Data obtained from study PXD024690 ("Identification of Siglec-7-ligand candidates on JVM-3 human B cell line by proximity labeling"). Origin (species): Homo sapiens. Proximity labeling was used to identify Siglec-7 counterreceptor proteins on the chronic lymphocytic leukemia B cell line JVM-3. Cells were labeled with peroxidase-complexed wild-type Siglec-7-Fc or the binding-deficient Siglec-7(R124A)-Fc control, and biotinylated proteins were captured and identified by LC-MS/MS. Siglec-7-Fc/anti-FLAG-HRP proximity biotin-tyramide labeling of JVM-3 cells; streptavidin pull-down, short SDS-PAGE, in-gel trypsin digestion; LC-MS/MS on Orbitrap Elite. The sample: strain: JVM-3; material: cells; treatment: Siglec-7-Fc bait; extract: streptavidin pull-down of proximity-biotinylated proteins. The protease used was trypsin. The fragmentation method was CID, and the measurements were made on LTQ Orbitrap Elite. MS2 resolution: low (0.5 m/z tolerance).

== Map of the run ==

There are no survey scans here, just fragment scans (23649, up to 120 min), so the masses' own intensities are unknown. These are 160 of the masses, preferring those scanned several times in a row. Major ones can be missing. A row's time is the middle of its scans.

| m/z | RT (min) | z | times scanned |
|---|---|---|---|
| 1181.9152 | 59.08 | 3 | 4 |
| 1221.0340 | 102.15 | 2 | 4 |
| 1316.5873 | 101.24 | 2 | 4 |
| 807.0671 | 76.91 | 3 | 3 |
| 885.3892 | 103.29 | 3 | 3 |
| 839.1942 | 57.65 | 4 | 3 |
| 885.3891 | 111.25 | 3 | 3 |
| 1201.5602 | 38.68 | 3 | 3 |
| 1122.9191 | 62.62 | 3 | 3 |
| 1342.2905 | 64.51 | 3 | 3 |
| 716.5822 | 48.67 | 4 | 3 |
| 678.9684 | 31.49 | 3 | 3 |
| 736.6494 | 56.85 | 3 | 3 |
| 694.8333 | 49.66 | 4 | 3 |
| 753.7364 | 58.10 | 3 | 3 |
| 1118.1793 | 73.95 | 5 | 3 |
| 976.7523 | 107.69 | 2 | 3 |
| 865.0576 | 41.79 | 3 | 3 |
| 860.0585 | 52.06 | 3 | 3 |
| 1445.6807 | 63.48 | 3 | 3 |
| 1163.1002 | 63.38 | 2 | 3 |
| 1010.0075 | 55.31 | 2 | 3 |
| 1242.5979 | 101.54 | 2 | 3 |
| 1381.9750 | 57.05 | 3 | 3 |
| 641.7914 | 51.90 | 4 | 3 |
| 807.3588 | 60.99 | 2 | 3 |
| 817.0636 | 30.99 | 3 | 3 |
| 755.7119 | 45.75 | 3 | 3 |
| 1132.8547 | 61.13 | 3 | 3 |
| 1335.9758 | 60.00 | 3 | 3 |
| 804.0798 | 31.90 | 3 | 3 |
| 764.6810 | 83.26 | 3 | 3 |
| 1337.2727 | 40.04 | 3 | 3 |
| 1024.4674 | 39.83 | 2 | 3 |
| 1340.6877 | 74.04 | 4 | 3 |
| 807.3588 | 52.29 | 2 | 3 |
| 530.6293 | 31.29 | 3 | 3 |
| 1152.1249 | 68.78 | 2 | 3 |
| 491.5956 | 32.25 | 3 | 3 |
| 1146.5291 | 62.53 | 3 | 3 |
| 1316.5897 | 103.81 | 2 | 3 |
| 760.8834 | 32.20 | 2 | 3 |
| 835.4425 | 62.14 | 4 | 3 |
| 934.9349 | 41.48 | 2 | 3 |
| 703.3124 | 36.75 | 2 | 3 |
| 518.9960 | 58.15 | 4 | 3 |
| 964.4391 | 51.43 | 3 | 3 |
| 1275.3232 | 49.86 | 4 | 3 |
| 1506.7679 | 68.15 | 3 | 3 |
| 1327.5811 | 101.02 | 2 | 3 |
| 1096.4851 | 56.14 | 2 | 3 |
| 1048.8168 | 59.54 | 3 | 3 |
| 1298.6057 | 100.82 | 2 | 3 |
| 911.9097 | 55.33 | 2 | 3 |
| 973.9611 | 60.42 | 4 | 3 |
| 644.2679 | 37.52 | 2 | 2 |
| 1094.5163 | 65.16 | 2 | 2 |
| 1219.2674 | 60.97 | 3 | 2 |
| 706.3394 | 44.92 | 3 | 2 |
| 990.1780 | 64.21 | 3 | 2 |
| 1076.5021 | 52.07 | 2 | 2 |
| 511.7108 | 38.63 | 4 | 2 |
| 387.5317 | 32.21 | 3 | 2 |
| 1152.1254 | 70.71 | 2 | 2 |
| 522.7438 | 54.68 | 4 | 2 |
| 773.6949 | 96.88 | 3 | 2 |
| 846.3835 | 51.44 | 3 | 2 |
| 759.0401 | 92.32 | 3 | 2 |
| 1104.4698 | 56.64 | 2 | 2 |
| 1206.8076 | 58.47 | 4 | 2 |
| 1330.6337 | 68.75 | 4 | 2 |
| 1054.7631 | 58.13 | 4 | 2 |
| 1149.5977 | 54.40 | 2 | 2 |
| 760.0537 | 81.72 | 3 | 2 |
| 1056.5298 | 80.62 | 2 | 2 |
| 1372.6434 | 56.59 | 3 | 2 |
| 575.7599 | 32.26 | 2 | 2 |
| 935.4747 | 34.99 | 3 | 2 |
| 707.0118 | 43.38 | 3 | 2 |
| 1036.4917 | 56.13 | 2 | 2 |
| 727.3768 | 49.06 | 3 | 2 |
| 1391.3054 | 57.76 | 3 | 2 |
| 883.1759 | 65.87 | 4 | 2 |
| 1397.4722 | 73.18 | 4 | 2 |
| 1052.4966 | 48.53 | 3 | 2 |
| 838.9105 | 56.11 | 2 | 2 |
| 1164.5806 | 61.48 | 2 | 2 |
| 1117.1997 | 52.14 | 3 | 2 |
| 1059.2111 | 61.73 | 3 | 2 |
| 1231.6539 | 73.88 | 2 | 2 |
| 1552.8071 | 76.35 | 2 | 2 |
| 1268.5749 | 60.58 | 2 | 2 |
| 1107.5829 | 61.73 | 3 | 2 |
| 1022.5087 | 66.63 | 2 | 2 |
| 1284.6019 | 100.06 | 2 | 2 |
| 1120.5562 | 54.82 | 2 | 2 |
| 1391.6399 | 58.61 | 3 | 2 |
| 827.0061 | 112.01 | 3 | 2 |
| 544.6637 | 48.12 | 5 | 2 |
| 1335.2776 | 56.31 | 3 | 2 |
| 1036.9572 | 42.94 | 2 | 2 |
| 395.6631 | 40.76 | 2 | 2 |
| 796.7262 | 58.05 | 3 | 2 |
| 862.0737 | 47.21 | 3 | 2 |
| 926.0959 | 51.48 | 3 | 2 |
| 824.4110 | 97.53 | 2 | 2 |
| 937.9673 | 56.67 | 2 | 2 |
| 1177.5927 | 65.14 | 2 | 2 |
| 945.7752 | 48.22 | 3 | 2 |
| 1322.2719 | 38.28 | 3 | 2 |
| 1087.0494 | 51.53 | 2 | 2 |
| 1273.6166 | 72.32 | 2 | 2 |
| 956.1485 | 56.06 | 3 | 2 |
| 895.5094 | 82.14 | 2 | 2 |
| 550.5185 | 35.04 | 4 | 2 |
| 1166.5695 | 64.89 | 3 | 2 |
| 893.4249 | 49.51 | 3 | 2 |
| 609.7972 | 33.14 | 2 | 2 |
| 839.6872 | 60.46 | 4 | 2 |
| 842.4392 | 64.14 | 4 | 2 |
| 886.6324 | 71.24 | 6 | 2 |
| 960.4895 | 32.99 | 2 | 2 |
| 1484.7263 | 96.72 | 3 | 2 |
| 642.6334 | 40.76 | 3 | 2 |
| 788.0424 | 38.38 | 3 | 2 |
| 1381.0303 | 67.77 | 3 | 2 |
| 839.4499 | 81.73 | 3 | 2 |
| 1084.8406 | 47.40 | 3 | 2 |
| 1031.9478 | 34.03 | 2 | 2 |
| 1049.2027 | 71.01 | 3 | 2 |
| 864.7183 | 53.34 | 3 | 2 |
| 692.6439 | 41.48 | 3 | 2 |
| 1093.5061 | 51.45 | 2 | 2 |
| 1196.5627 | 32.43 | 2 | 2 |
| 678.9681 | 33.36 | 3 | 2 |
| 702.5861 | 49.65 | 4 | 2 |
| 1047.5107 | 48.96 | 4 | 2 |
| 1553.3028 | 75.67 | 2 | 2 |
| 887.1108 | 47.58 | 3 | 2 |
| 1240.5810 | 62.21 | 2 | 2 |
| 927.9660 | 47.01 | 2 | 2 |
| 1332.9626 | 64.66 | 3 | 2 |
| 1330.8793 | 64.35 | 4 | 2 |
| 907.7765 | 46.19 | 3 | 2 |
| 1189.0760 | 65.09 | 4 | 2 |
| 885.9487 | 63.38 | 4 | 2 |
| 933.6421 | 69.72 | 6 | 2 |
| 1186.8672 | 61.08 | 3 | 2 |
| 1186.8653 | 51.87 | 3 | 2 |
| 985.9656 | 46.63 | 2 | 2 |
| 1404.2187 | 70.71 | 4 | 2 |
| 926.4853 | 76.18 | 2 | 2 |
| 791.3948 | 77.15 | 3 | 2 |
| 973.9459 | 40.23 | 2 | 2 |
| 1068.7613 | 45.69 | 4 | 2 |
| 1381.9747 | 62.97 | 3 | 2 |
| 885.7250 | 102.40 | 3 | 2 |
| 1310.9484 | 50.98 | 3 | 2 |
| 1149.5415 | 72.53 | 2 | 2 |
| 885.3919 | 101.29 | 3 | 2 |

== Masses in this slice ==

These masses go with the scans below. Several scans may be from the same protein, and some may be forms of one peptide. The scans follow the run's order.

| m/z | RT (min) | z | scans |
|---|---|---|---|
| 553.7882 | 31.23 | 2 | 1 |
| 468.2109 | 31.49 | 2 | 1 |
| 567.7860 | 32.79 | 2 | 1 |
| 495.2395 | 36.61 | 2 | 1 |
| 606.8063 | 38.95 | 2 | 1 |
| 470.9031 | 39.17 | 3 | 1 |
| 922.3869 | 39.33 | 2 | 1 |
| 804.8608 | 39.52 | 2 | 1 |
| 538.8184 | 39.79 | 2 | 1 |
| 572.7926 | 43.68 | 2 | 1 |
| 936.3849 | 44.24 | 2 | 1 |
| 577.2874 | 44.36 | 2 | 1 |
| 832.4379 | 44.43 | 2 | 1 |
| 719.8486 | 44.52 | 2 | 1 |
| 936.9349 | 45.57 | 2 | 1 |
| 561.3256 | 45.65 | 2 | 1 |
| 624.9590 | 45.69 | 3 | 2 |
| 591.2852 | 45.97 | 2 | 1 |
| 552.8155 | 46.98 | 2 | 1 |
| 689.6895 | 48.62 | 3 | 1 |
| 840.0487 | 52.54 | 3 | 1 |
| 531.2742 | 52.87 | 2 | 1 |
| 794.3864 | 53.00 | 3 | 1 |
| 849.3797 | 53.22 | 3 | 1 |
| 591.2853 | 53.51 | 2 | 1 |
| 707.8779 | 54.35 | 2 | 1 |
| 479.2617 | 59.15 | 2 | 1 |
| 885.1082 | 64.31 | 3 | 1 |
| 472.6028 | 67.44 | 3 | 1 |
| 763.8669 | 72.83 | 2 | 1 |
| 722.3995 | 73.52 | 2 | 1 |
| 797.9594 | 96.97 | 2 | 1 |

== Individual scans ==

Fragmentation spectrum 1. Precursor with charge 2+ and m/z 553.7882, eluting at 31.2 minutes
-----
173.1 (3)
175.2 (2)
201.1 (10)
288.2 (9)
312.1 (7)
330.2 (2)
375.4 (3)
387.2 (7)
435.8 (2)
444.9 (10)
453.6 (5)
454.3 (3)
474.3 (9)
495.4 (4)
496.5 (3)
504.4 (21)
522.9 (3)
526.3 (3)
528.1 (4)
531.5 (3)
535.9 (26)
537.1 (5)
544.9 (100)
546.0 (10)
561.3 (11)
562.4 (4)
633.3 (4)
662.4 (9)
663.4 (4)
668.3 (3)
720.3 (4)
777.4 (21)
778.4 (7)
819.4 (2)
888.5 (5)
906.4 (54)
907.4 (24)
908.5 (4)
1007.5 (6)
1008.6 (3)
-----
Plausible peptides:
#1 VTEDTSSVLR (secure, 99%)
Peak assignments: 175.2 = y1 +R, 288.2 = y2 +L, 387.2 = y3 +V, 474.3 = y4 +S, 561.3 = y5 +S, 662.4 = y6 +T, 777.4 = y7 +D, 906.4 = y8 +E, 453.6 = y8 2+, 1007.5 = y9 +T, 504.4 = y9 2+, 201.1 = b2 +VT, 330.2 = b3 +E, 633.3 = b6 +DTS, 720.3 = b7 +S, 819.4 = b8 +V, 888.5 = y8-H2O, 444.9 = y8-H2O 2+, 312.1 = b3-H2O, 528.1 = b5-H2O, 173.1 = a2, 544.9 = precursor-H2O 2+, 562.4 = y5 isotope, 663.4 = y6 isotope, 778.4 = y7 isotope, 907.4 = y8 isotope, 1008.6 = y9 isotope

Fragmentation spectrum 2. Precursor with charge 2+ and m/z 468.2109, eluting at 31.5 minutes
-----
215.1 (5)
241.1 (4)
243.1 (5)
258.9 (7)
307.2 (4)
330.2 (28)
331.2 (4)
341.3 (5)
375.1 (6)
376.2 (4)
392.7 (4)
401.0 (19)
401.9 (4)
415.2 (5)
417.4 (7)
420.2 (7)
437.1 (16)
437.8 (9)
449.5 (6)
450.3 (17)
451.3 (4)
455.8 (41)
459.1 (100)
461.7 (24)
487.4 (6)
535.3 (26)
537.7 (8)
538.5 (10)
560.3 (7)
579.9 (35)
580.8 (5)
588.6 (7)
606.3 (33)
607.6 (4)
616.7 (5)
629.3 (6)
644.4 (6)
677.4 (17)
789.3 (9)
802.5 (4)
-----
Plausible peptides:
#1 [Formyl]-TEAADLC[Carbamidomethyl]K (probable, 85%)
Peak assignments: 307.2 = y2 +C[Carbamidomethyl]K, 420.2 = y3 +L, 535.3 = y4 +D, 606.3 = y5 +A, 677.4 = y6 +A, 330.2 = b3 +[Formyl]-TEA, 401.0 = b4 +A, 629.3 = b6 +DL, 789.3 = b7 +C[Carbamidomethyl], 241.1 = b2-H2O, 459.1 = precursor-H2O 2+, 401.9 = b4 isotope

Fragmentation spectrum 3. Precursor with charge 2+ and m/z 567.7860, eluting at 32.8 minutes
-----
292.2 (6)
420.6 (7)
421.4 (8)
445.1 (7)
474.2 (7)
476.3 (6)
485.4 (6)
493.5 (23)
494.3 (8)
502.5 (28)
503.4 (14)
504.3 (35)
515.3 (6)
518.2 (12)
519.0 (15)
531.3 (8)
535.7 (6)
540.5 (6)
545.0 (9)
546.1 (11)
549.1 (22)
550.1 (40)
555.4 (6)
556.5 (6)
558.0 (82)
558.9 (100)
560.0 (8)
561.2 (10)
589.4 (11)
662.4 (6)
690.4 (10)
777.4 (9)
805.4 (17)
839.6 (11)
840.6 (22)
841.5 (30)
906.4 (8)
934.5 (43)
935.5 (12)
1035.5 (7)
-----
Relative to scan 1, the neutral mass is about 28.00 Da heavier. Moved by the same mass: scan 1's y4 to 502.5, y5 to 589.4, y6 to 690.4, y7 to 805.4, y8 to 934.5.
Plausible peptides:
#1 VTEDTSS[Formyl]VLR (uncertain, 55%)
#2 VTEDTS[Formyl]SVLR (outside chance, 25%)
#3 VTEDT[Formyl]SSVLR (outside chance, 5%)
Too few site-determining ions to place the modification firmly.
Peak assignments for the first candidate: 502.5 = y4, 589.4 = y5 +S, 690.4 = y6 +T, 805.4 = y7 +D, 934.5 = y8 +E, 1035.5 = y9 +T, 445.1 = b4, 485.4 = y4-NH3, 518.2 = y9 2+ or a5, 558.9 = precursor-H2O 2+, 935.5 = y8 isotope

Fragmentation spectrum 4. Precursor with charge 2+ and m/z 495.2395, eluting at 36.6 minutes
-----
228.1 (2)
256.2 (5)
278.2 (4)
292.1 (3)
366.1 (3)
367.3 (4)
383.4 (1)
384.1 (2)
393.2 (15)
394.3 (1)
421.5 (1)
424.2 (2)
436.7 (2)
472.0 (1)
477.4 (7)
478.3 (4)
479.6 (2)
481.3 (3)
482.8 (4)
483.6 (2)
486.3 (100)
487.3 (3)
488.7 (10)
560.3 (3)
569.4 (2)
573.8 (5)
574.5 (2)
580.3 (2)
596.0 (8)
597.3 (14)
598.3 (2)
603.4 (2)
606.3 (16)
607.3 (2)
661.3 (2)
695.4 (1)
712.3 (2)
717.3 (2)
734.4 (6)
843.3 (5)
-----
Plausible peptides:
#1 [Formyl]-NLQNVDMK (probable, 85%)
Peak assignments: 278.2 = y2 +MK, 393.2 = y3 +D, 606.3 = y5 +NV, 734.4 = y6 +Q, 424.2 = y7 2+ +L, 256.2 = b2 +[Formyl]-NL, 597.3 = b5 +QNV, 712.3 = b6 +D, 843.3 = b7 +M, 366.1 = b3-H2O, 367.3 = b3-NH3, 481.3 = b4-NH3, 486.3 = precursor-H2O 2+, 394.3 = y3 isotope, 598.3 = b5 isotope, 607.3 = y5 isotope

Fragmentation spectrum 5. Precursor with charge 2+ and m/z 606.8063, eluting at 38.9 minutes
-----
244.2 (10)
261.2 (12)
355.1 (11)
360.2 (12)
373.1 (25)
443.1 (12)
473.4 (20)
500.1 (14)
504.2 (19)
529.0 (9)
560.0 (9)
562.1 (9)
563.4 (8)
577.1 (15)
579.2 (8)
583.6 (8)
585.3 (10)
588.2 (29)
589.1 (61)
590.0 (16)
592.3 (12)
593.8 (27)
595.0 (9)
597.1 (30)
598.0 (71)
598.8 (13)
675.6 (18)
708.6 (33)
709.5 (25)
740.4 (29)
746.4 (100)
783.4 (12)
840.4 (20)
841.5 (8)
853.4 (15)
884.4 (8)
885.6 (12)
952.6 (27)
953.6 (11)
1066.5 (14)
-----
Plausible peptides:
#1 [Formyl]-SQEMVHLVNK (favoured, 80%)
#2 S[Formyl]QEMVHLVNK (outside chance, 5%)
Too few site-determining ions to place the modification firmly.
Peak assignments for the first candidate: 261.2 = y2 +NK, 360.2 = y3 +V, 473.4 = y4 +L, 709.5 = y6 +VH, 840.4 = y7 +M, 244.2 = b2 +[Formyl]-SQ, 373.1 = b3 +E, 504.2 = b4 +M, 740.4 = b6 +VH, 853.4 = b7 +L, 1066.5 = b9 +VN, 355.1 = b3-H2O, 585.3 = b5-H2O, 952.6 = b8 or y8-NH3, 598.0 = precursor-H2O 2+, 841.5 = y7 isotope

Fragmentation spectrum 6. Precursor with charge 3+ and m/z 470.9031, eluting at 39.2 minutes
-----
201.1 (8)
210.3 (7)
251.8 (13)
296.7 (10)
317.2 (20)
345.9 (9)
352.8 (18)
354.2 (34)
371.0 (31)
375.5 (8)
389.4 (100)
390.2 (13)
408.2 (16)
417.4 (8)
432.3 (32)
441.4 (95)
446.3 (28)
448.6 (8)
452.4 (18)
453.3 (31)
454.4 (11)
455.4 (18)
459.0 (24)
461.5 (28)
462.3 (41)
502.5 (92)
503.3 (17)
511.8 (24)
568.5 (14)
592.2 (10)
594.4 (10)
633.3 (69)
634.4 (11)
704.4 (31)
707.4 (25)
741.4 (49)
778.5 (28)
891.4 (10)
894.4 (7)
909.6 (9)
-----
Plausible peptides:
#1 KSFNDDAMLIEK (secure, 99%)
Peak assignments: 389.4 = y3 +IEK, 502.5 = y4 +L, 251.8 = y4 2+, 317.2 = y5 2+ +M, 704.4 = y6 +A, 352.8 = y6 2+, 592.2 = b5, 296.7 = b5 2+, 707.4 = b6 +D, 354.2 = b6 2+, 778.5 = b7 +A, 909.6 = b8 +M, 455.4 = b8 2+, 511.8 = b9 2+ +L, 568.5 = b10 2+ +I, 459.0 = y8-H2O 2+, 891.4 = b8-H2O, 446.3 = b8-H2O 2+, 390.2 = y3 isotope, 503.3 = y4 isotope

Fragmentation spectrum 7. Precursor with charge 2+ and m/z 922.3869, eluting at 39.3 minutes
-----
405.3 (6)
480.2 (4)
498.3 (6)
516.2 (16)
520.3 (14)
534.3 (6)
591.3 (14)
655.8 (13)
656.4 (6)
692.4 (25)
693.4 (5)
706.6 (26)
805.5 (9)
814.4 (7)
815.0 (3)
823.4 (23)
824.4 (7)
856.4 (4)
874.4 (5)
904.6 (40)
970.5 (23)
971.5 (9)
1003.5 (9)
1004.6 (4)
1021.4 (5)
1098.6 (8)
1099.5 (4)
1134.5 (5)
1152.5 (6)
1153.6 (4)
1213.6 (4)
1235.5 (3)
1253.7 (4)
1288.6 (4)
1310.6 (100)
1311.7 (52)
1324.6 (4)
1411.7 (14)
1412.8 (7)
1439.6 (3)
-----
Plausible peptides:
#1 ESSETPDQFMTADETR (secure, 99%)
Peak assignments: 405.3 = y3 +ETR, 520.3 = y4 +D, 591.3 = y5 +A, 692.4 = y6 +T, 823.4 = y7 +M, 970.5 = y8 +F, 1098.6 = y9 +Q, 1213.6 = y10 +D, 1310.6 = y11 +P, 655.8 = y11 2+, 1411.7 = y12 +T, 706.6 = y12 2+, 814.4 = y14 2+ +SE, 534.3 = b5, 874.4 = b8 +PDQ, 1021.4 = b9 +F, 1152.5 = b10 +M, 1253.7 = b11 +T, 1324.6 = b12 +A, 1439.6 = b13 +D, 516.2 = b5-H2O, 856.4 = b8-H2O, 1003.5 = b9-H2O, 1134.5 = b10-H2O, 1235.5 = b11-H2O, 805.5 = y7-H2O or y14-H2O 2+, 693.4 = y6 isotope, 824.4 = y7 isotope, 971.5 = y8 isotope, 1099.5 = y9 isotope, 1153.6 = b10 isotope, 1311.7 = y11 isotope, 1412.8 = y12 isotope

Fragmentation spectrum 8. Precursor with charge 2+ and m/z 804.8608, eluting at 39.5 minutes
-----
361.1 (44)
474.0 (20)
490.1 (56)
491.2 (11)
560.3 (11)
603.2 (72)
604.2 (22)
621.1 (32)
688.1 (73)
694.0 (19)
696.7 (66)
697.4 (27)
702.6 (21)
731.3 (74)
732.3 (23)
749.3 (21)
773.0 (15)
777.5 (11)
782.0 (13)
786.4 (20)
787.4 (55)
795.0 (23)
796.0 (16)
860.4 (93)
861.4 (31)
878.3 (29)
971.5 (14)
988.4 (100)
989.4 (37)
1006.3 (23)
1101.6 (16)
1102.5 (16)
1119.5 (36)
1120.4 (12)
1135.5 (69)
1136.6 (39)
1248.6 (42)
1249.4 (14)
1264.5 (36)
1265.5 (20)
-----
Plausible peptides:
#1 SEQEFQEQLES[Formyl]AR (probable, 85%)
Peak assignments: 361.1 = y3 +S[Formyl]AR, 490.1 = y4 +E, 603.2 = y5 +L, 731.3 = y6 +Q, 860.4 = y7 +E, 988.4 = y8 +Q, 1135.5 = y9 +F, 1264.5 = y10 +E, 696.7 = y11 2+ +Q, 474.0 = b4, 621.1 = b5 +F, 749.3 = b6 +Q, 878.3 = b7 +E, 1006.3 = b8 +Q, 1119.5 = b9 +L, 1248.6 = b10 +E, 971.5 = y8-NH3, 1102.5 = b9-NH3, 491.2 = y4 isotope, 732.3 = y6 isotope, 861.4 = y7 isotope, 989.4 = y8 isotope, 1120.4 = b9 isotope, 1136.6 = y9 isotope, 1249.4 = b10 isotope, 1265.5 = y10 isotope

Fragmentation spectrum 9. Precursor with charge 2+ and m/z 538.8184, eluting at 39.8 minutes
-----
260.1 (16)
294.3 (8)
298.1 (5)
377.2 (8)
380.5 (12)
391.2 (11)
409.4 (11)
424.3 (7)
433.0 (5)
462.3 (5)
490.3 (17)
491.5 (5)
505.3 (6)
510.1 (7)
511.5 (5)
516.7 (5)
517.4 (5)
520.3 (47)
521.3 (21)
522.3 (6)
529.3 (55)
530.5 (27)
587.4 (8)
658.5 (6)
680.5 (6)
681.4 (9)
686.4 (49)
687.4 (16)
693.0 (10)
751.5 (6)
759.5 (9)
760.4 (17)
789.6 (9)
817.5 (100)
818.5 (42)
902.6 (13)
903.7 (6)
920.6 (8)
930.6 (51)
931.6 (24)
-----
Plausible peptides:
#1 RIGYPVMIK (secure, 99%)
Peak assignments: 260.1 = y2 +IK, 391.2 = y3 +M, 920.6 = y8, 686.4 = b6, 817.5 = b7 +M, 409.4 = b7 2+, 930.6 = b8 +I, 462.3 = a4, 658.5 = a6, 294.3 = y5 2+ or b5 2+, 490.3 = b4 or y4, 902.6 = a8 or y8-H2O, 529.3 = precursor-H2O 2+, 687.4 = b6 isotope, 818.5 = b7 isotope, 931.6 = b8 isotope

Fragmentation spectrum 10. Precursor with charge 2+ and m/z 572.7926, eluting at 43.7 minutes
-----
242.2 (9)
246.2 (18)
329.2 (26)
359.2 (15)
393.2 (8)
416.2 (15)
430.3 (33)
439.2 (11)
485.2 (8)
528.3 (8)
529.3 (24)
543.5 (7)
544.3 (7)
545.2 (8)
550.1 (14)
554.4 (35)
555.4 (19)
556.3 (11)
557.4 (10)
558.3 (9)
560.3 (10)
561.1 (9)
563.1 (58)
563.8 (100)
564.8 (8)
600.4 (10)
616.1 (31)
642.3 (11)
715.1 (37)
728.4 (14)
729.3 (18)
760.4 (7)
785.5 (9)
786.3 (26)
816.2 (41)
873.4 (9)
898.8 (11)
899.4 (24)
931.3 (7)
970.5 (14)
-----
Plausible peptides:
#1 [Formyl]-AMGEQAVALAR (probable, 85%)
Peak assignments: 246.2 = y2 +AR, 359.2 = y3 +L, 430.3 = y4 +A, 529.3 = y5 +V, 600.4 = y6 +A, 728.4 = y7 +Q, 545.2 = b5, 616.1 = b6 +A, 715.1 = b7 +V, 786.3 = b8 +A, 899.4 = b9 +L, 970.5 = b10 +A, 563.8 = precursor-H2O 2+

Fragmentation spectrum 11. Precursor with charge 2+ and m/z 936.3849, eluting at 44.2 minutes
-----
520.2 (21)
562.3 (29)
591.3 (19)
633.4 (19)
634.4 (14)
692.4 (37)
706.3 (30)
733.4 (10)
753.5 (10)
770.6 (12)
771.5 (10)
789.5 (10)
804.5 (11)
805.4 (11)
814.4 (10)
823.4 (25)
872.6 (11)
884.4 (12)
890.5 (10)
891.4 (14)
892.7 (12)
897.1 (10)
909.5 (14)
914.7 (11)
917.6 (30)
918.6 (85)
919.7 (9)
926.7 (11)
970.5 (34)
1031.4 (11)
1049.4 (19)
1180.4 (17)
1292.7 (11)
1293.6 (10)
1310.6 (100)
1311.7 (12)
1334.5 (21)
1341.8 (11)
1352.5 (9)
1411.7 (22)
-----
Relative to scan 7, this peptide measures about 28.00 Da heavier. Recurring here: that scan's y5, y6, y7, y8, y11, y12, y12 2+ and y14 2+. Moved by the same mass: scan 7's b5 to 562.3, b9 to 1049.4, b10 to 1180.4, b12 to 1352.5.
Plausible peptides:
#1 [Formyl]-ESSETPDQFMTADETR (favoured, 70%)
#2 ES[Formyl]SETPDQFMTADETR (outside chance, 15%)
Too few site-determining ions to place the modification firmly.
Peak assignments for the first candidate: 520.2 = y4, 591.3 = y5 +A, 692.4 = y6 +T, 823.4 = y7 +M, 970.5 = y8 +F, 1310.6 = y11 +PDQ, 1411.7 = y12 +T, 706.3 = y12 2+, 814.4 = y14 2+ +SE, 562.3 = b5, 1049.4 = b9, 1180.4 = b10 +M, 1352.5 = b12 +TA, 884.4 = b8-H2O, 1031.4 = b9-H2O, 1334.5 = b12-H2O, 805.4 = y7-H2O or y14-H2O 2+, 1311.7 = y11 isotope

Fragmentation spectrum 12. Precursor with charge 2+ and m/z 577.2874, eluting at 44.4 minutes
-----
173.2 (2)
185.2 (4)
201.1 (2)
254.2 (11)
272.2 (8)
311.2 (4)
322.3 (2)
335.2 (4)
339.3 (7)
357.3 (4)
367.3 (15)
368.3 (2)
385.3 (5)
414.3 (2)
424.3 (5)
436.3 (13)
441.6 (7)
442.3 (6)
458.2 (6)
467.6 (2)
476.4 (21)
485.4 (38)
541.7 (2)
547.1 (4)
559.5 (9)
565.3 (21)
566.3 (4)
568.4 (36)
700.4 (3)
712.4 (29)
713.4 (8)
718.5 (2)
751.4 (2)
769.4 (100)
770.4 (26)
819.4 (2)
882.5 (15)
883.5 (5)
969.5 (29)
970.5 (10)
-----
Plausible peptides:
#1 ALSIGFETC[Carbamidomethyl]R (secure, 99%)
Peak assignments: 335.2 = y2 +C[Carbamidomethyl]R, 436.3 = y3 +T, 565.3 = y4 +E, 712.4 = y5 +F, 769.4 = y6 +G, 882.5 = y7 +I, 969.5 = y8 +S, 485.4 = y8 2+, 541.7 = y9 2+ +L, 185.2 = b2 +AL, 272.2 = b3 +S, 385.3 = b4 +I, 442.3 = b5 +G, 718.5 = b7 +FE, 819.4 = b8 +T, 751.4 = y6-H2O, 476.4 = y8-H2O 2+, 254.2 = b3-H2O, 367.3 = b4-H2O, 424.3 = b5-H2O, 700.4 = b7-H2O, 357.3 = a4, 414.3 = a5, 568.4 = precursor-H2O 2+, 566.3 = y4 isotope, 713.4 = y5 isotope, 770.4 = y6 isotope, 883.5 = y7 isotope, 970.5 = y8 isotope

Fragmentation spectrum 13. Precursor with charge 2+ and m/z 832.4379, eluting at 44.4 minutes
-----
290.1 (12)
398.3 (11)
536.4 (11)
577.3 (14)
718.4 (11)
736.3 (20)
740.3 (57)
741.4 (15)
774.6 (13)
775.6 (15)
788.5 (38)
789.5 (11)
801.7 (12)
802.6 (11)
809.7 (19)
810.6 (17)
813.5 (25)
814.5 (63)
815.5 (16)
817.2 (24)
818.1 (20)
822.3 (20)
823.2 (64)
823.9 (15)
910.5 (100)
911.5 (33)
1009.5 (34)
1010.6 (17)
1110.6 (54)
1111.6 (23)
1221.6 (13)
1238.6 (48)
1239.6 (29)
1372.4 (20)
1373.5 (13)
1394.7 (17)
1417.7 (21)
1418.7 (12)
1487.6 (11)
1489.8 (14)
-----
Plausible peptides:
#1 [Formyl]-KLGVQTVAVYSEADR (probable, 85%)
Peak assignments: 290.1 = y2 +DR, 577.3 = y5 +SEA, 740.3 = y6 +Y, 910.5 = y8 +AV, 1009.5 = y9 +V, 1110.6 = y10 +T, 1238.6 = y11 +Q, 1394.7 = y13 +GV, 1489.8 = b14, 1221.6 = y11-NH3, 536.4 = b5-H2O, 398.3 = a4, 823.2 = precursor-H2O 2+, 741.4 = y6 isotope, 911.5 = y8 isotope, 1010.6 = y9 isotope, 1111.6 = y10 isotope, 1239.6 = y11 isotope

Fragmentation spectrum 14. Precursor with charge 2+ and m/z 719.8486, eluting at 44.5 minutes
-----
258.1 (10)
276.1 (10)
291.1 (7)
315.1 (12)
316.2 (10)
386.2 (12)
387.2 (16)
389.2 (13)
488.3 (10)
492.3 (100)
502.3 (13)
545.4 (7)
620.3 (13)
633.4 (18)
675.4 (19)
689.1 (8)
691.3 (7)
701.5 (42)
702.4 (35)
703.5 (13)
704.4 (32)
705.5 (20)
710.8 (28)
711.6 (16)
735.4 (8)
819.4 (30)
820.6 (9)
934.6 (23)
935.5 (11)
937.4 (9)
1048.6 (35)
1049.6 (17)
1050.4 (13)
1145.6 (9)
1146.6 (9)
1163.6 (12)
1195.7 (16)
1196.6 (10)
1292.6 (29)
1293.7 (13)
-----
Compared with scan 6, this peptide measures about 28.00 Da heavier. Recurring here: scan 6's y3, y4 and y6. Shifted by that mass: that scan's b5 to 620.3, b6 to 735.4, b8 to 937.4.
Plausible peptides:
#1 [Formyl]-KSFNDDAMLIEK (favoured, 70%)
#2 KS[Formyl]FNDDAMLIEK (outside chance, 15%)
Too few site-determining ions to place the modification firmly.
Peak assignments for the first candidate: 276.1 = y2 +EK, 389.2 = y3 +I, 502.3 = y4 +L, 633.4 = y5 +M, 704.4 = y6 +A, 819.4 = y7 +D, 934.6 = y8 +D, 1048.6 = y9 +N, 1195.7 = y10 +F, 620.3 = b5, 735.4 = b6 +D, 937.4 = b8 +AM, 1163.6 = b10 +LI, 1292.6 = b11 +E, 258.1 = y2-H2O, 488.3 = b4-NH3, 1145.6 = b10-H2O, 1146.6 = b10-NH3, 710.8 = precursor-H2O 2+, 820.6 = y7 isotope, 935.5 = y8 isotope, 1049.6 = y9 isotope, 1196.6 = y10 isotope, 1293.7 = b11 isotope

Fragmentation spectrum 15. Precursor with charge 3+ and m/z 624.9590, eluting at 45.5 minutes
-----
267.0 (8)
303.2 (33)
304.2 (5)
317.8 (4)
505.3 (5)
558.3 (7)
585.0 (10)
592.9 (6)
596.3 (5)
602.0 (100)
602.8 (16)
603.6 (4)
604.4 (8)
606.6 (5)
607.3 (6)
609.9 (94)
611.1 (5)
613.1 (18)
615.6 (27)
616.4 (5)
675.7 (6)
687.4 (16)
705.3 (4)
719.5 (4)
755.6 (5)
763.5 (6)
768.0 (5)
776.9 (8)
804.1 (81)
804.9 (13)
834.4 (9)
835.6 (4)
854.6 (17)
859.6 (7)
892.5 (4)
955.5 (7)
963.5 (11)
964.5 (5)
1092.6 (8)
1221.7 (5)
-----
Plausible peptides:
#1 [Formyl]-HTPLVEFEEEESDKR (favoured, 80%)
Peak assignments: 303.2 = y2 +KR, 505.3 = y4 +SD, 317.8 = y5 2+ +E, 763.5 = y6 +E, 892.5 = y7 +E, 585.0 = y9 2+ +FE, 755.6 = y12 2+ +LVE, 804.1 = y13 2+ +P, 854.6 = y14 2+ +T, 267.0 = b2 +[Formyl]-HT, 705.3 = b6, 558.3 = b5-H2O, 687.4 = b6-H2O, 834.4 = b7-H2O, 963.5 = b8-H2O, 1092.6 = b9-H2O, 675.7 = b11-H2O 2+, 719.5 = b12-H2O 2+, 776.9 = b13-H2O 2+, 835.6 = b7-H2O isotope, 964.5 = b8-H2O isotope

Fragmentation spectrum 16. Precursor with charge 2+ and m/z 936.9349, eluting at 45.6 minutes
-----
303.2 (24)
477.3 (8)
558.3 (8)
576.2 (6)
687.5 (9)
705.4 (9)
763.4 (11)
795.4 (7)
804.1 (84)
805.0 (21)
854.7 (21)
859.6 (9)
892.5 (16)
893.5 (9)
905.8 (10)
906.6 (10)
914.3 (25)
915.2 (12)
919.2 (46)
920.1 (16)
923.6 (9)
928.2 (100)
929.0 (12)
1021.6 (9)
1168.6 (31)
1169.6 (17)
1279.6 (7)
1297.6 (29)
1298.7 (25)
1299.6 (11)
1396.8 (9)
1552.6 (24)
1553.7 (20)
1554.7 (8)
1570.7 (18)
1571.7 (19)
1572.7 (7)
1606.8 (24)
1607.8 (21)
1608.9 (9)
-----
Plausible peptides:
#1 [Formyl]-HTPLVEFEEEESDKR (probable, 85%)
Peak assignments: 303.2 = y2 +KR, 763.4 = y6, 892.5 = y7 +E, 1021.6 = y8 +E, 1168.6 = y9 +F, 1297.6 = y10 +E, 1396.8 = y11 +V, 1606.8 = y13 +PL, 804.1 = y13 2+, 854.7 = y14 2+ +T, 477.3 = b4, 705.4 = b6 +VE, 1570.7 = b13, 1279.6 = y10-H2O, 558.3 = b5-H2O, 687.5 = b6-H2O, 1552.6 = b13-H2O, 928.2 = precursor-H2O 2+, 893.5 = y7 isotope, 1169.6 = y9 isotope, 1298.7 = y10 isotope, 1553.7 = b13-H2O isotope, 1571.7 = b13 isotope, 1607.8 = y13 isotope

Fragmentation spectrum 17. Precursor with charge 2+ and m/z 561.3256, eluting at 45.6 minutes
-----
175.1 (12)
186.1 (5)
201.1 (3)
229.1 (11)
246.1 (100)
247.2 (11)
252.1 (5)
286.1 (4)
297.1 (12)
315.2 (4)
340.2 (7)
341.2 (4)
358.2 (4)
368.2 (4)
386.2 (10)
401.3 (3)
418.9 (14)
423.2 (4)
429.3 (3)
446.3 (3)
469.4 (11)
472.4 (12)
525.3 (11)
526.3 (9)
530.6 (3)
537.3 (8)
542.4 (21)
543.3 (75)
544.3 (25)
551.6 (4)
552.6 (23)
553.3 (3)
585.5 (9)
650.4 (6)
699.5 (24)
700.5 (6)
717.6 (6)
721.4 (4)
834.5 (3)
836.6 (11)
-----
Plausible peptides:
#1 [Formyl]-GVTHNIALLR (favoured, 80%)
Peak assignments: 175.1 = y1 +R, 401.3 = y3 +LL, 472.4 = y4 +A, 585.5 = y5 +I, 699.5 = y6 +N, 836.6 = y7 +H, 418.9 = y7 2+, 469.4 = y8 2+ +T, 286.1 = b3 +[Formyl]-GVT, 423.2 = b4 +H, 537.3 = b5 +N, 650.4 = b6 +I, 721.4 = b7 +A, 834.5 = b8 +L, 552.6 = precursor-H2O 2+, 700.5 = y6 isotope

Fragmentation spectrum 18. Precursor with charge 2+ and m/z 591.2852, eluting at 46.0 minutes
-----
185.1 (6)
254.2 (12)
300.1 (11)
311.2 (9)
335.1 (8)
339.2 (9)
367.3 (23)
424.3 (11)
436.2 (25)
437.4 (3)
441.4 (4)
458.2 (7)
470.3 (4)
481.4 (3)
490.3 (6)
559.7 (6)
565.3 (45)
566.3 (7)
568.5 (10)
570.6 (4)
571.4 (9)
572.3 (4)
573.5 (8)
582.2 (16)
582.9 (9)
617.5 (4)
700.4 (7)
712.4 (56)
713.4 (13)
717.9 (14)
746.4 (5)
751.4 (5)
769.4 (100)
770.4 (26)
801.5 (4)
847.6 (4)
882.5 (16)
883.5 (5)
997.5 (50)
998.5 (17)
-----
Against scan 12, the neutral mass is about 28.00 Da heavier. Recurring here: scan 12's b2, y2, y3, y4, y5, y6 and y7. Moved by the same mass: scan 12's b3 to 300.1, b5 to 470.3, b7 to 746.4, b8 to 847.6, y8 to 997.5.
Plausible peptides:
#1 ALS[Formyl]IGFETC[Carbamidomethyl]R (probable, 90%)
Peak assignments: 335.1 = y2 +C[Carbamidomethyl]R, 436.2 = y3 +T, 565.3 = y4 +E, 712.4 = y5 +F, 769.4 = y6 +G, 882.5 = y7 +I, 997.5 = y8 +S[Formyl], 185.1 = b2 +AL, 300.1 = b3 +S[Formyl], 470.3 = b5 +IG, 617.5 = b6 +F, 746.4 = b7 +E, 847.6 = b8 +T, 751.4 = y6-H2O, 490.3 = y8-H2O 2+, 582.2 = precursor-H2O 2+, 437.4 = y3 isotope, 566.3 = y4 isotope, 713.4 = y5 isotope, 770.4 = y6 isotope, 883.5 = y7 isotope, 998.5 = y8 isotope

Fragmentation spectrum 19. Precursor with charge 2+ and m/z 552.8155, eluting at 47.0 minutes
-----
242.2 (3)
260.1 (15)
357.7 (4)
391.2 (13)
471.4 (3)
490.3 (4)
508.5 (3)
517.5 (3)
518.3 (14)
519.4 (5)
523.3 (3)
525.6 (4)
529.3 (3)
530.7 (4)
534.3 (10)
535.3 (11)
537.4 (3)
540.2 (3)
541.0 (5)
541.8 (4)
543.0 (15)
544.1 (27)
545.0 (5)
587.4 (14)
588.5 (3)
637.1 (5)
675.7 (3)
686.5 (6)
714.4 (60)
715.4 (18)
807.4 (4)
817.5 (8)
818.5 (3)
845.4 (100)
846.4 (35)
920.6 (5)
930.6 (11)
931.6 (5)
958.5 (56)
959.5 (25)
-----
Against scan 9, this peptide measures about 27.99 Da heavier. Shared peaks include scan 9's y2, y3 and y8. Moved by the same mass: scan 9's b6 to 714.4, b7 to 845.4, b8 to 958.5.
Plausible peptides:
#1 [Formyl]-RIGYPVMIK (probable, 85%)
Peak assignments: 260.1 = y2 +IK, 391.2 = y3 +M, 587.4 = y5 +PV, 807.4 = y7 +GY, 920.6 = y8 +I, 518.3 = b4, 714.4 = b6 +PV, 845.4 = b7 +M, 958.5 = b8 +I, 242.2 = y2-H2O, 686.5 = a6, 544.1 = precursor-H2O 2+, 519.4 = b4 isotope, 588.5 = y5 isotope, 715.4 = b6 isotope, 846.4 = b7 isotope, 959.5 = b8 isotope

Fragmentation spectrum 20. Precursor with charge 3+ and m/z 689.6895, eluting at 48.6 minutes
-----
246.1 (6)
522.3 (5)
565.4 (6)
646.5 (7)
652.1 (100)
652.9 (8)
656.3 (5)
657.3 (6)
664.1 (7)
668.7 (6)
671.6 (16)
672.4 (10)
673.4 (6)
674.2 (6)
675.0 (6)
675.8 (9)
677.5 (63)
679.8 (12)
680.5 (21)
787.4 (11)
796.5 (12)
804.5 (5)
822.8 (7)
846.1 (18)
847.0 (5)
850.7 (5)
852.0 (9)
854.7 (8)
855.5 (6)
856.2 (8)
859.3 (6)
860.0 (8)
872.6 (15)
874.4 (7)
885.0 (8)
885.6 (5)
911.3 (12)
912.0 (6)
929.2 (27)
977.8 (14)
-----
Plausible peptides:
#1 IPLS[Formyl]QEEITLQGHAFEAR (outside chance, 30%)
#2 IPLSQEEIT[Formyl]LQGHAFEAR (outside chance, 5%)
Too few site-determining ions to place the modification firmly.
Peak assignments for the first candidate: 246.1 = y2 +AR, 522.3 = y4 +FE, 787.4 = y7 +GHA, 565.4 = y10 2+ +TLQ, 872.6 = y15 2+, 929.2 = y16 2+ +L, 977.8 = y17 2+ +P, 652.1 = y17 3+, 911.3 = b16 2+, 677.5 = y12-H2O 2+

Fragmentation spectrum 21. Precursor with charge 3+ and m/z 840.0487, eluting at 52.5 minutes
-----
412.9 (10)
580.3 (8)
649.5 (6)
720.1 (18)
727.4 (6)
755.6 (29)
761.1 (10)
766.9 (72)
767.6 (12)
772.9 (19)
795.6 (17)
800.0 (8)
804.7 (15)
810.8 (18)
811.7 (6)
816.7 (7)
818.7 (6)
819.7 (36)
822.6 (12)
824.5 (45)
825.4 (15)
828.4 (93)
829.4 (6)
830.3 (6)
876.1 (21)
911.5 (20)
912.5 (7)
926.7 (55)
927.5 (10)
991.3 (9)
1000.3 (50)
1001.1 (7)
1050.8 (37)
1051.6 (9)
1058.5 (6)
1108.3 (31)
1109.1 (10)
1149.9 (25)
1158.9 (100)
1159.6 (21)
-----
Plausible peptides:
#1 AMTDTFTLQAHDQFSPFSSSSGR (secure, 99%)
Peak assignments: 580.3 = y6, 727.4 = y7 +F, 824.5 = y8 +P, 412.9 = y8 2+, 911.5 = y9 +S, 1058.5 = y10 +F, 720.1 = y13 2+ +HDQ, 755.6 = y14 2+ +A, 819.7 = y15 2+ +Q, 876.1 = y16 2+ +L, 926.7 = y17 2+ +T, 1000.3 = y18 2+ +F, 1050.8 = y19 2+ +T, 1108.3 = y20 2+ +D, 1158.9 = y21 2+ +T, 772.9 = y21 3+, 816.7 = y22 3+ +M, 804.7 = b14 2+, 795.6 = b14-H2O 2+, 825.4 = y8 isotope, 912.5 = y9 isotope

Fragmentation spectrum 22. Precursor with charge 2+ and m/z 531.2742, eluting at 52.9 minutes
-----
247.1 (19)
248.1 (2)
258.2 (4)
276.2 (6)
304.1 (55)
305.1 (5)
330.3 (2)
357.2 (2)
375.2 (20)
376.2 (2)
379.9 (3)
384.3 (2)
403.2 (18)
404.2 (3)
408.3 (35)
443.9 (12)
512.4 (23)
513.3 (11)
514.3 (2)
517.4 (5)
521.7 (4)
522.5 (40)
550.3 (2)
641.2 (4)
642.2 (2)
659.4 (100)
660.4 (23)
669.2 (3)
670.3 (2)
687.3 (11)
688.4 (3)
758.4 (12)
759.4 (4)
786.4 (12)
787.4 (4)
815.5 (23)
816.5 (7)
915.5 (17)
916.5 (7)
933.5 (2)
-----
Plausible peptides:
#1 [Formyl]-FAGVFHVEK (probable, 90%)
Peak assignments: 375.2 = y3 +VEK, 512.4 = y4 +H, 659.4 = y5 +F, 330.3 = y5 2+, 758.4 = y6 +V, 379.9 = y6 2+, 815.5 = y7 +G, 408.3 = y7 2+, 443.9 = y8 2+ +A, 247.1 = b2 +[Formyl]-FA, 304.1 = b3 +G, 403.2 = b4 +V, 550.3 = b5 +F, 687.3 = b6 +H, 786.4 = b7 +V, 915.5 = b8 +E, 258.2 = y2-H2O, 357.2 = y3-H2O, 669.2 = b6-H2O, 522.5 = precursor-H2O 2+, 376.2 = y3 isotope, 404.2 = b4 isotope, 660.4 = y5 isotope, 688.4 = b6 isotope, 759.4 = y6 isotope, 787.4 = b7 isotope, 816.5 = y7 isotope, 916.5 = b8 isotope

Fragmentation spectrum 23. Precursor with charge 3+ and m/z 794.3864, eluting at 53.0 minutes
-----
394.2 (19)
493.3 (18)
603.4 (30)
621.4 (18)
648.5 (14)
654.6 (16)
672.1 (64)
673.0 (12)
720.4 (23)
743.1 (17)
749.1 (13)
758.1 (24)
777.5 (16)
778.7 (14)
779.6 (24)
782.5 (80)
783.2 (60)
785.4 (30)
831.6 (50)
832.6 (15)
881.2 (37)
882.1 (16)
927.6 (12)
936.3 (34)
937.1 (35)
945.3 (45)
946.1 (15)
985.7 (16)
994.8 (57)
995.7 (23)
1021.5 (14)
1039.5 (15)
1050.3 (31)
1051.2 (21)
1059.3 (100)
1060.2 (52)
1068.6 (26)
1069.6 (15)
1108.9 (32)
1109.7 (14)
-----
Plausible peptides:
#1 [Formyl]-HVEVQVFGDHHGNAVYLFER (probable, 90%)
Peak assignments: 1068.6 = y9, 603.4 = y10 2+ +H, 672.1 = y11 2+ +H, 758.1 = y13 2+ +GD, 831.6 = y14 2+ +F, 881.2 = y15 2+ +V, 945.3 = y16 2+ +Q, 994.8 = y17 2+ +V, 1059.3 = y18 2+ +E, 1108.9 = y19 2+ +V, 394.2 = b3 +[Formyl]-HVE, 493.3 = b4 +V, 621.4 = b5 +Q, 720.4 = b6 +V, 743.1 = b13 2+, 749.1 = y13-H2O 2+, 985.7 = y17-H2O 2+, 1021.5 = b9-H2O, 648.5 = b11-H2O 2+, 1039.5 = b9 or b18 2+, 1069.6 = y9 isotope

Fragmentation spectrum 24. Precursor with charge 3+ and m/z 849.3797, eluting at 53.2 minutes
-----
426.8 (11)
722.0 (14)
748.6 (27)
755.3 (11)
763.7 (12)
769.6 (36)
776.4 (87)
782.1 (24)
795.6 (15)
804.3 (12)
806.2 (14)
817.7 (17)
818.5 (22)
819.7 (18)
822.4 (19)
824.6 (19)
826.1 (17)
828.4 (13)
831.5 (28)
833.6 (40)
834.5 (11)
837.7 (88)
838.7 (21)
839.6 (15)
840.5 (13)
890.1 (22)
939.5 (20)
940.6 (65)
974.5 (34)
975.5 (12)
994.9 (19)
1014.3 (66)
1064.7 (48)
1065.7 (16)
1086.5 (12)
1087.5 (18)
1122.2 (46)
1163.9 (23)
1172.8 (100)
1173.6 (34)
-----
Plausible peptides:
#1 AMTDTFTLQAHDQFSPFSSSS[Formyl]GR (outside chance, 20%)
#2 AMTDTFTLQAHDQFSPFS[Formyl]SSSGR (outside chance, 20%)
#3 AMTDTFTLQAHDQFSPFSS[Formyl]SSGR (outside chance, 20%)
#4 AMTDTFTLQAHDQFSPFSSS[Formyl]SGR (outside chance, 20%)
Too few site-determining ions to place the modification firmly.
Peak assignments for the first candidate: 755.3 = y7, 426.8 = y8 2+ +P, 939.5 = y9 +S, 1086.5 = y10 +F, 769.6 = y14 2+, 833.6 = y15 2+ +Q, 890.1 = y16 2+ +L, 940.6 = y17 2+ +T, 1014.3 = y18 2+ +F, 1064.7 = y19 2+ +T, 1122.2 = y20 2+ +D, 748.6 = y20 3+, 1172.8 = y21 2+ +T, 782.1 = y21 3+, 826.1 = y22 3+ +M, 804.3 = b14 2+, 824.6 = y15-H2O 2+, 722.0 = b13-H2O 2+, 795.6 = b14-H2O 2+

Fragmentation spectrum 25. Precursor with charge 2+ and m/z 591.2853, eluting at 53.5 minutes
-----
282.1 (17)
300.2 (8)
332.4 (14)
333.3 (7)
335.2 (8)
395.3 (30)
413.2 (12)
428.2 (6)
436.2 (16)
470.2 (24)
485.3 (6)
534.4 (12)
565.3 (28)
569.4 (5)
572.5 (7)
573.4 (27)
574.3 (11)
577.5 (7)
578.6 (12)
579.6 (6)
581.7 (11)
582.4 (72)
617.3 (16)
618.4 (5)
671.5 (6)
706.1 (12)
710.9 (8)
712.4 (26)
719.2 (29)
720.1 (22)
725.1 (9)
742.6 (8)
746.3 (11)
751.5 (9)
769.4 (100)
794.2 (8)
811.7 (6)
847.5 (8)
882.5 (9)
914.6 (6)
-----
The same precursor as scan 18, but 8 min later. A modification may sit on another residue here, which would move the fragments between the two sites. Recurring here: scan 18's b7, b8, y2, y3, y4, y5, y6 and y7.
Plausible peptides:
#1 [Formyl]-ALSIGFETC[Carbamidomethyl]R (probable, 90%)
Peak assignments: 335.2 = y2 +C[Carbamidomethyl]R, 436.2 = y3 +T, 565.3 = y4 +E, 712.4 = y5 +F, 769.4 = y6 +G, 882.5 = y7 +I, 485.3 = y8 2+ +S, 300.2 = b3 +[Formyl]-ALS, 413.2 = b4 +I, 470.2 = b5 +G, 617.3 = b6 +F, 746.3 = b7 +E, 847.5 = b8 +T, 282.1 = b3-H2O, 395.3 = b4-H2O, 582.4 = precursor-H2O 2+, 618.4 = b6 isotope

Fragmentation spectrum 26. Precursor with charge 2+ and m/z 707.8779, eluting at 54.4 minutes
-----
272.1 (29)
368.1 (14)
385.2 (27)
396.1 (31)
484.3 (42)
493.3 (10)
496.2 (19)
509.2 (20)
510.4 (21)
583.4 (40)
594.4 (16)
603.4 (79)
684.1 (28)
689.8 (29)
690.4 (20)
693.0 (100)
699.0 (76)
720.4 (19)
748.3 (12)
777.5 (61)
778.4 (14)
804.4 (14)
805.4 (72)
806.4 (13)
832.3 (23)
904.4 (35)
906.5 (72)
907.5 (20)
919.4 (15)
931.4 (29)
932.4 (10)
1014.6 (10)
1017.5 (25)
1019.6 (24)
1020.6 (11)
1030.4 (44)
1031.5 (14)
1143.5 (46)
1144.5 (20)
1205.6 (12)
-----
Plausible peptides:
#1 [Formyl]-YGFIEGHVVIPR (probable, 85%)
Peak assignments: 272.1 = y2 +PR, 385.2 = y3 +I, 484.3 = y4 +V, 583.4 = y5 +V, 720.4 = y6 +H, 777.5 = y7 +G, 906.5 = y8 +E, 1019.6 = y9 +I, 510.4 = y9 2+, 396.1 = b3 +[Formyl]-YGF, 509.2 = b4 +I, 832.3 = b7 +EGH, 931.4 = b8 +V, 1030.4 = b9 +V, 1143.5 = b10 +I, 1205.6 = y11-H2O, 368.1 = a3, 804.4 = a7, 699.0 = precursor-H2O 2+, 778.4 = y7 isotope, 907.5 = y8 isotope, 932.4 = b8 isotope, 1020.6 = y9 isotope, 1031.5 = b9 isotope, 1144.5 = b10 isotope

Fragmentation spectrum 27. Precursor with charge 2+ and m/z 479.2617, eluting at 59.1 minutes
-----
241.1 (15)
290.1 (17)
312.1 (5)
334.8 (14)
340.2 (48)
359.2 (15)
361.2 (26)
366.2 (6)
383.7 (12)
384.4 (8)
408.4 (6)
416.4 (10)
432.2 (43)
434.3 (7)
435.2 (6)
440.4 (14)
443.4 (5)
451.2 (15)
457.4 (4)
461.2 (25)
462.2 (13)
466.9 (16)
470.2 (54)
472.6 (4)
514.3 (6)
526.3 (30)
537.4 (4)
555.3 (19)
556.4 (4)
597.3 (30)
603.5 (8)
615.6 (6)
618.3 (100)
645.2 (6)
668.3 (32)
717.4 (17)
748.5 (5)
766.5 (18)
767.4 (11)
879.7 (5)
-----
Plausible peptides:
#1 [Formyl]-LVVWAADR (probable, 90%)
Peak assignments: 290.1 = y2 +DR, 361.2 = y3 +A, 432.2 = y4 +A, 618.3 = y5 +W, 717.4 = y6 +V, 359.2 = y6 2+, 241.1 = b2 +[Formyl]-LV, 340.2 = b3 +V, 526.3 = b4 +W, 597.3 = b5 +A, 668.3 = b6 +A, 470.2 = precursor-H2O 2+

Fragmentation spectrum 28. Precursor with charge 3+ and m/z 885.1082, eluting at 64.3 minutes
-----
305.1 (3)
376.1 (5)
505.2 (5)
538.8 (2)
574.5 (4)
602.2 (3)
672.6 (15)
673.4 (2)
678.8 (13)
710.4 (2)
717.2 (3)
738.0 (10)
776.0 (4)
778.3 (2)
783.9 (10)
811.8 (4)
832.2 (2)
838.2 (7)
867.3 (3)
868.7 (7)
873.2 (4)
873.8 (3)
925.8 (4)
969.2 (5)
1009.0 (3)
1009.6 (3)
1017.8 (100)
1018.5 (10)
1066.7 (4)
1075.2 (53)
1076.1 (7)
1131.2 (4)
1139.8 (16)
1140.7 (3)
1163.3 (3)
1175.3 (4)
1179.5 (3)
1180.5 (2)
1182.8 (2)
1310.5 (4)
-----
Plausible peptides:
#1 [Formyl]-IYAEDPSNNFMPVAGPLVHLSTPR (probable, 85%)
Peak assignments: 710.4 = y6, 538.8 = y10 2+, 574.5 = y11 2+ +A, 672.6 = y13 2+ +PV, 738.0 = y14 2+ +M, 868.7 = y16 2+ +NF, 969.2 = y18 2+ +SN, 1017.8 = y19 2+ +P, 678.8 = y19 3+, 1075.2 = y20 2+ +D, 1139.8 = y21 2+ +E, 1175.3 = y22 2+ +A, 783.9 = y22 3+, 305.1 = b2 +[Formyl]-IY, 376.1 = b3 +A, 505.2 = b4 +E, 717.2 = b6 +DP, 1179.5 = b10, 1310.5 = b11 +M, 602.2 = b5-H2O, 1180.5 = b10 isotope

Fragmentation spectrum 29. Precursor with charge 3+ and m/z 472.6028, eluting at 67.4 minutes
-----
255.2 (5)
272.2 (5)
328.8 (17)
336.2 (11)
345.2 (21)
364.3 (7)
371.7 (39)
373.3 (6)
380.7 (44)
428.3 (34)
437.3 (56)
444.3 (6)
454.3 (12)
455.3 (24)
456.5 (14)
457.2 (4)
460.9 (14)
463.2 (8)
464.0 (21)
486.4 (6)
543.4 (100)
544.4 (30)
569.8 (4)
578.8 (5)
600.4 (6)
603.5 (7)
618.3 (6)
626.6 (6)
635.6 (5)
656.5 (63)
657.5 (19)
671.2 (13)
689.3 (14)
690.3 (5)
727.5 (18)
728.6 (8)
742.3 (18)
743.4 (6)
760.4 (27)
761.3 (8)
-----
Plausible peptides:
#1 ESLC[Carbamidomethyl]QAALGLILK (secure, 99%)
Peak assignments: 373.3 = y3 +ILK, 486.4 = y4 +L, 543.4 = y5 +G, 272.2 = y5 2+, 656.5 = y6 +L, 328.8 = y6 2+, 727.5 = y7 +A, 364.3 = y7 2+, 464.0 = y9 2+ +QA, 600.4 = y11 2+ +LC[Carbamidomethyl], 618.3 = b5, 689.3 = b6 +A, 345.2 = b6 2+, 760.4 = b7 +A, 380.7 = b7 2+, 437.3 = b8 2+ +L, 578.8 = b11 2+ +GLI, 336.2 = b6-H2O 2+, 742.3 = b7-H2O, 371.7 = b7-H2O 2+, 428.3 = b8-H2O 2+, 569.8 = b11-H2O 2+, 544.4 = y5 isotope, 657.5 = y6 isotope, 690.3 = b6 isotope, 728.6 = y7 isotope, 743.4 = b7-H2O isotope, 761.3 = b7 isotope

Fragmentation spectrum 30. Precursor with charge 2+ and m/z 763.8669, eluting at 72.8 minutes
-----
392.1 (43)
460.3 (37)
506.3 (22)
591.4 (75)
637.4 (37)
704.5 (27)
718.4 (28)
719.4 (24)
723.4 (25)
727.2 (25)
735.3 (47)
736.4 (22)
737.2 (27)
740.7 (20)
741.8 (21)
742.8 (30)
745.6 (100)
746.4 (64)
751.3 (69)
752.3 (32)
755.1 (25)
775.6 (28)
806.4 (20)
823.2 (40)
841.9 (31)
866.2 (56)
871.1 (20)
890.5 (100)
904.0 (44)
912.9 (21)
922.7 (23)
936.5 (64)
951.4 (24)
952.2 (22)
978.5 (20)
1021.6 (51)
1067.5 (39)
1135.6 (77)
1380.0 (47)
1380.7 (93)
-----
Plausible peptides:
#1 [Formyl]-SYLNMDAIMEAIK (probable, 85%)
Peak assignments: 460.3 = y4, 591.4 = y5 +M, 704.5 = y6 +I, 775.6 = y7 +A, 890.5 = y8 +D, 1021.6 = y9 +M, 1135.6 = y10 +N, 392.1 = b3 +[Formyl]-SYL, 506.3 = b4 +N, 637.4 = b5 +M, 823.2 = b7 +DA, 936.5 = b8 +I, 1067.5 = b9 +M, 1380.7 = b12 +EAI, 806.4 = b7-NH3, 755.1 = precursor-H2O 2+

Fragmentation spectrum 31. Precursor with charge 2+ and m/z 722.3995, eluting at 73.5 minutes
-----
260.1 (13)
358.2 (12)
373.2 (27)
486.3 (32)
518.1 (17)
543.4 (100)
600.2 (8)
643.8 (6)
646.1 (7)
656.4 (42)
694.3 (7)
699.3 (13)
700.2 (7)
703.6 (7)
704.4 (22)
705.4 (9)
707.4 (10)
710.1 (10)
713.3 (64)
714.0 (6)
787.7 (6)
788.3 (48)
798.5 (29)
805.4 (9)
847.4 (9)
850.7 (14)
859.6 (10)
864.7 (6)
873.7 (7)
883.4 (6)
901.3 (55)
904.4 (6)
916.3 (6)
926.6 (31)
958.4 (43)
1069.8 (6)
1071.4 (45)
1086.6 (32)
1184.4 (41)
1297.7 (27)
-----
Relative to scan 29, this peptide measures about 28.00 Da heavier. Shared peaks include that scan's y3, y4, y5, y6 and y11 2+. Moved by the same mass: that scan's b5 to 646.1, b7 to 788.3.
Plausible peptides:
#1 [Formyl]-ESLC[Carbamidomethyl]QAALGLILK (probable, 90%)
Peak assignments: 260.1 = y2 +LK, 373.2 = y3 +I, 486.3 = y4 +L, 543.4 = y5 +G, 656.4 = y6 +L, 798.5 = y8 +AA, 926.6 = y9 +Q, 1086.6 = y10 +C[Carbamidomethyl], 600.2 = y11 2+ +L, 643.8 = y12 2+ +S, 358.2 = b3 +[Formyl]-ESL, 518.1 = b4 +C[Carbamidomethyl], 646.1 = b5 +Q, 788.3 = b7 +AA, 901.3 = b8 +L, 958.4 = b9 +G, 1071.4 = b10 +L, 1184.4 = b11 +I, 1297.7 = b12 +L, 699.3 = b6-H2O, 883.4 = b8-H2O, 713.3 = precursor-H2O 2+

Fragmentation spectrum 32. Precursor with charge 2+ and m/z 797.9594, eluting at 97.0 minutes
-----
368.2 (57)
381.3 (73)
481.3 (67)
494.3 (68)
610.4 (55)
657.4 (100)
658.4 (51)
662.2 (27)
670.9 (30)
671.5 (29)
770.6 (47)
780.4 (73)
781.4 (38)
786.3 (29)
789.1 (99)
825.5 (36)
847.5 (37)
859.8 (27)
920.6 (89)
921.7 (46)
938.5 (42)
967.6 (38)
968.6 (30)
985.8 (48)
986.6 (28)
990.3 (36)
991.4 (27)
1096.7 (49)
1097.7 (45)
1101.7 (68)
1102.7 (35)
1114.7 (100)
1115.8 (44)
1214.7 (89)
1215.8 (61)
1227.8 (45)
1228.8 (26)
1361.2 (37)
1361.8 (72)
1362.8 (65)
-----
Plausible peptides:
#1 [Formyl]-LIILENTIYLFSK (probable, 90%)
Peak assignments: 381.3 = y3 +FSK, 494.3 = y4 +L, 657.4 = y5 +Y, 770.6 = y6 +I, 985.8 = y8 +NT, 1114.7 = y9 +E, 1227.8 = y10 +L, 670.9 = y11 2+ +I, 368.2 = b3 +[Formyl]-LII, 481.3 = b4 +L, 610.4 = b5 +E, 825.5 = b7 +NT, 938.5 = b8 +I, 1101.7 = b9 +Y, 1214.7 = b10 +L, 1361.8 = b11 +F, 662.2 = y11-H2O 2+, 920.6 = b8-H2O, 789.1 = precursor-H2O 2+, 658.4 = y5 isotope, 921.7 = b8-H2O isotope, 986.6 = y8 isotope, 1102.7 = b9 isotope, 1115.8 = y9 isotope, 1215.8 = b10 isotope, 1228.8 = y10 isotope, 1362.8 = b11 isotope

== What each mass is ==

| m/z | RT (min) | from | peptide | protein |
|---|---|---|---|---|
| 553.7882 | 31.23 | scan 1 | VTEDTSSVLR | PCCA |
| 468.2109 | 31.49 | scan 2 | [Formyl]-TEAADLC[Carbamidomethyl]K | CD44 |
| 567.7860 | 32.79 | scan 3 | VTEDTSS[Formyl]VLR (site uncertain) | PCCA |
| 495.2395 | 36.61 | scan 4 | [Formyl]-NLQNVDMK | CD44 |
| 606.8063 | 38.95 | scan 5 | [Formyl]-SQEMVHLVNK (site uncertain) | CD44 |
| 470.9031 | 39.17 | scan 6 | KSFNDDAMLIEK | MCCC1 |
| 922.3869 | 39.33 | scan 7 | ESSETPDQFMTADETR | CD44 |
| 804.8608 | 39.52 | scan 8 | SEQEFQEQLES[Formyl]AR | MCCC1 |
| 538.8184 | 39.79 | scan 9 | RIGYPVMIK | MCCC1 |
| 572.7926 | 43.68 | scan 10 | [Formyl]-AMGEQAVALAR | PCCA |
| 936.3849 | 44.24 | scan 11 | [Formyl]-ESSETPDQFMTADETR (site uncertain) | CD44 |
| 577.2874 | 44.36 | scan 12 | ALSIGFETC[Carbamidomethyl]R | CD44 |
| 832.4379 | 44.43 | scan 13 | [Formyl]-KLGVQTVAVYSEADR | MCCC1 |
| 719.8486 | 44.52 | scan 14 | [Formyl]-KSFNDDAMLIEK (site uncertain) | MCCC1 |
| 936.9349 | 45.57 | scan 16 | [Formyl]-HTPLVEFEEEESDKR | MCCC1 |
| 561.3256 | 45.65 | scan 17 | [Formyl]-GVTHNIALLR (uncertain) | PCCA, if the peptide is right |
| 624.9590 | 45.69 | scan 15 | [Formyl]-HTPLVEFEEEESDKR (uncertain) | MCCC1, if the peptide is right |
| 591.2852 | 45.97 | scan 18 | ALS[Formyl]IGFETC[Carbamidomethyl]R | CD44 |
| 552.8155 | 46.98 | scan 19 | [Formyl]-RIGYPVMIK | MCCC1 |
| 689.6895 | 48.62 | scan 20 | IPLS[Formyl]QEEITLQGHAFEAR (only a guess) | MCCC1, if the peptide is right |
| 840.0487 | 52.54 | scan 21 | AMTDTFTLQAHDQFSPFSSSSGR | MCCC1 |
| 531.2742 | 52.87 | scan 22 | [Formyl]-FAGVFHVEK | CD44 |
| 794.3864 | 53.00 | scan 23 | [Formyl]-HVEVQVFGDHHGNAVYLFER | MCCC1 |
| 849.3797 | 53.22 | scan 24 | AMTDTFTLQAHDQFSPFSSSS[Formyl]GR (only a guess) | MCCC1, if the peptide is right |
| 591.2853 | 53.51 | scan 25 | [Formyl]-ALSIGFETC[Carbamidomethyl]R | CD44 |
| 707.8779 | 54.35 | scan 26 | [Formyl]-YGFIEGHVVIPR | CD44 |
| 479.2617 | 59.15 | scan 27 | [Formyl]-LVVWAADR | MCCC1 |
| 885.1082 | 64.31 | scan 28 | [Formyl]-IYAEDPSNNFMPVAGPLVHLSTPR | MCCC1 |
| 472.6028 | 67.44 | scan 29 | ESLC[Carbamidomethyl]QAALGLILK | MCCC1 |
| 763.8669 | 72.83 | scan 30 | [Formyl]-SYLNMDAIMEAIK | PCCA |
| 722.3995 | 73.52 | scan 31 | [Formyl]-ESLC[Carbamidomethyl]QAALGLILK | MCCC1 |
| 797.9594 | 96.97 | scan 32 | [Formyl]-LIILENTIYLFSK | MCCC1 |

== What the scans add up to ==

- Scans 1, 3, 10 and 30: 3 peptides of Propionyl-CoA carboxylase alpha chain, mitochondrial (PCCA, P05165). These scans cover residues 120-132, 315-325 and 654-663 of its 728 residues. Scan 17 may belong here too.
- Scans 2, 4, 5, 7, 11, 12, 18, 22, 25 and 26: 7 peptides of CD44 antigen (CD44, P16070). These scans cover residues 30-38, 47-54, 69-90 and 706-739 of its 742 residues.
- Scans 6, 8, 9, 13, 14, 16, 19, 21, 23, 27, 28, 29, 31 and 32: 11 peptides of Methylcrotonoyl-CoA carboxylase subunit alpha, mitochondrial (MCCC1, Q96RQ3). These scans cover residues 70-84, 197-205, 220-232, 237-248, 255-274, 386-409, 437-444, 506-518, 521-543, 611-623 and 708-722 of its 725 residues. Scans 15, 20 and 24 may belong here too.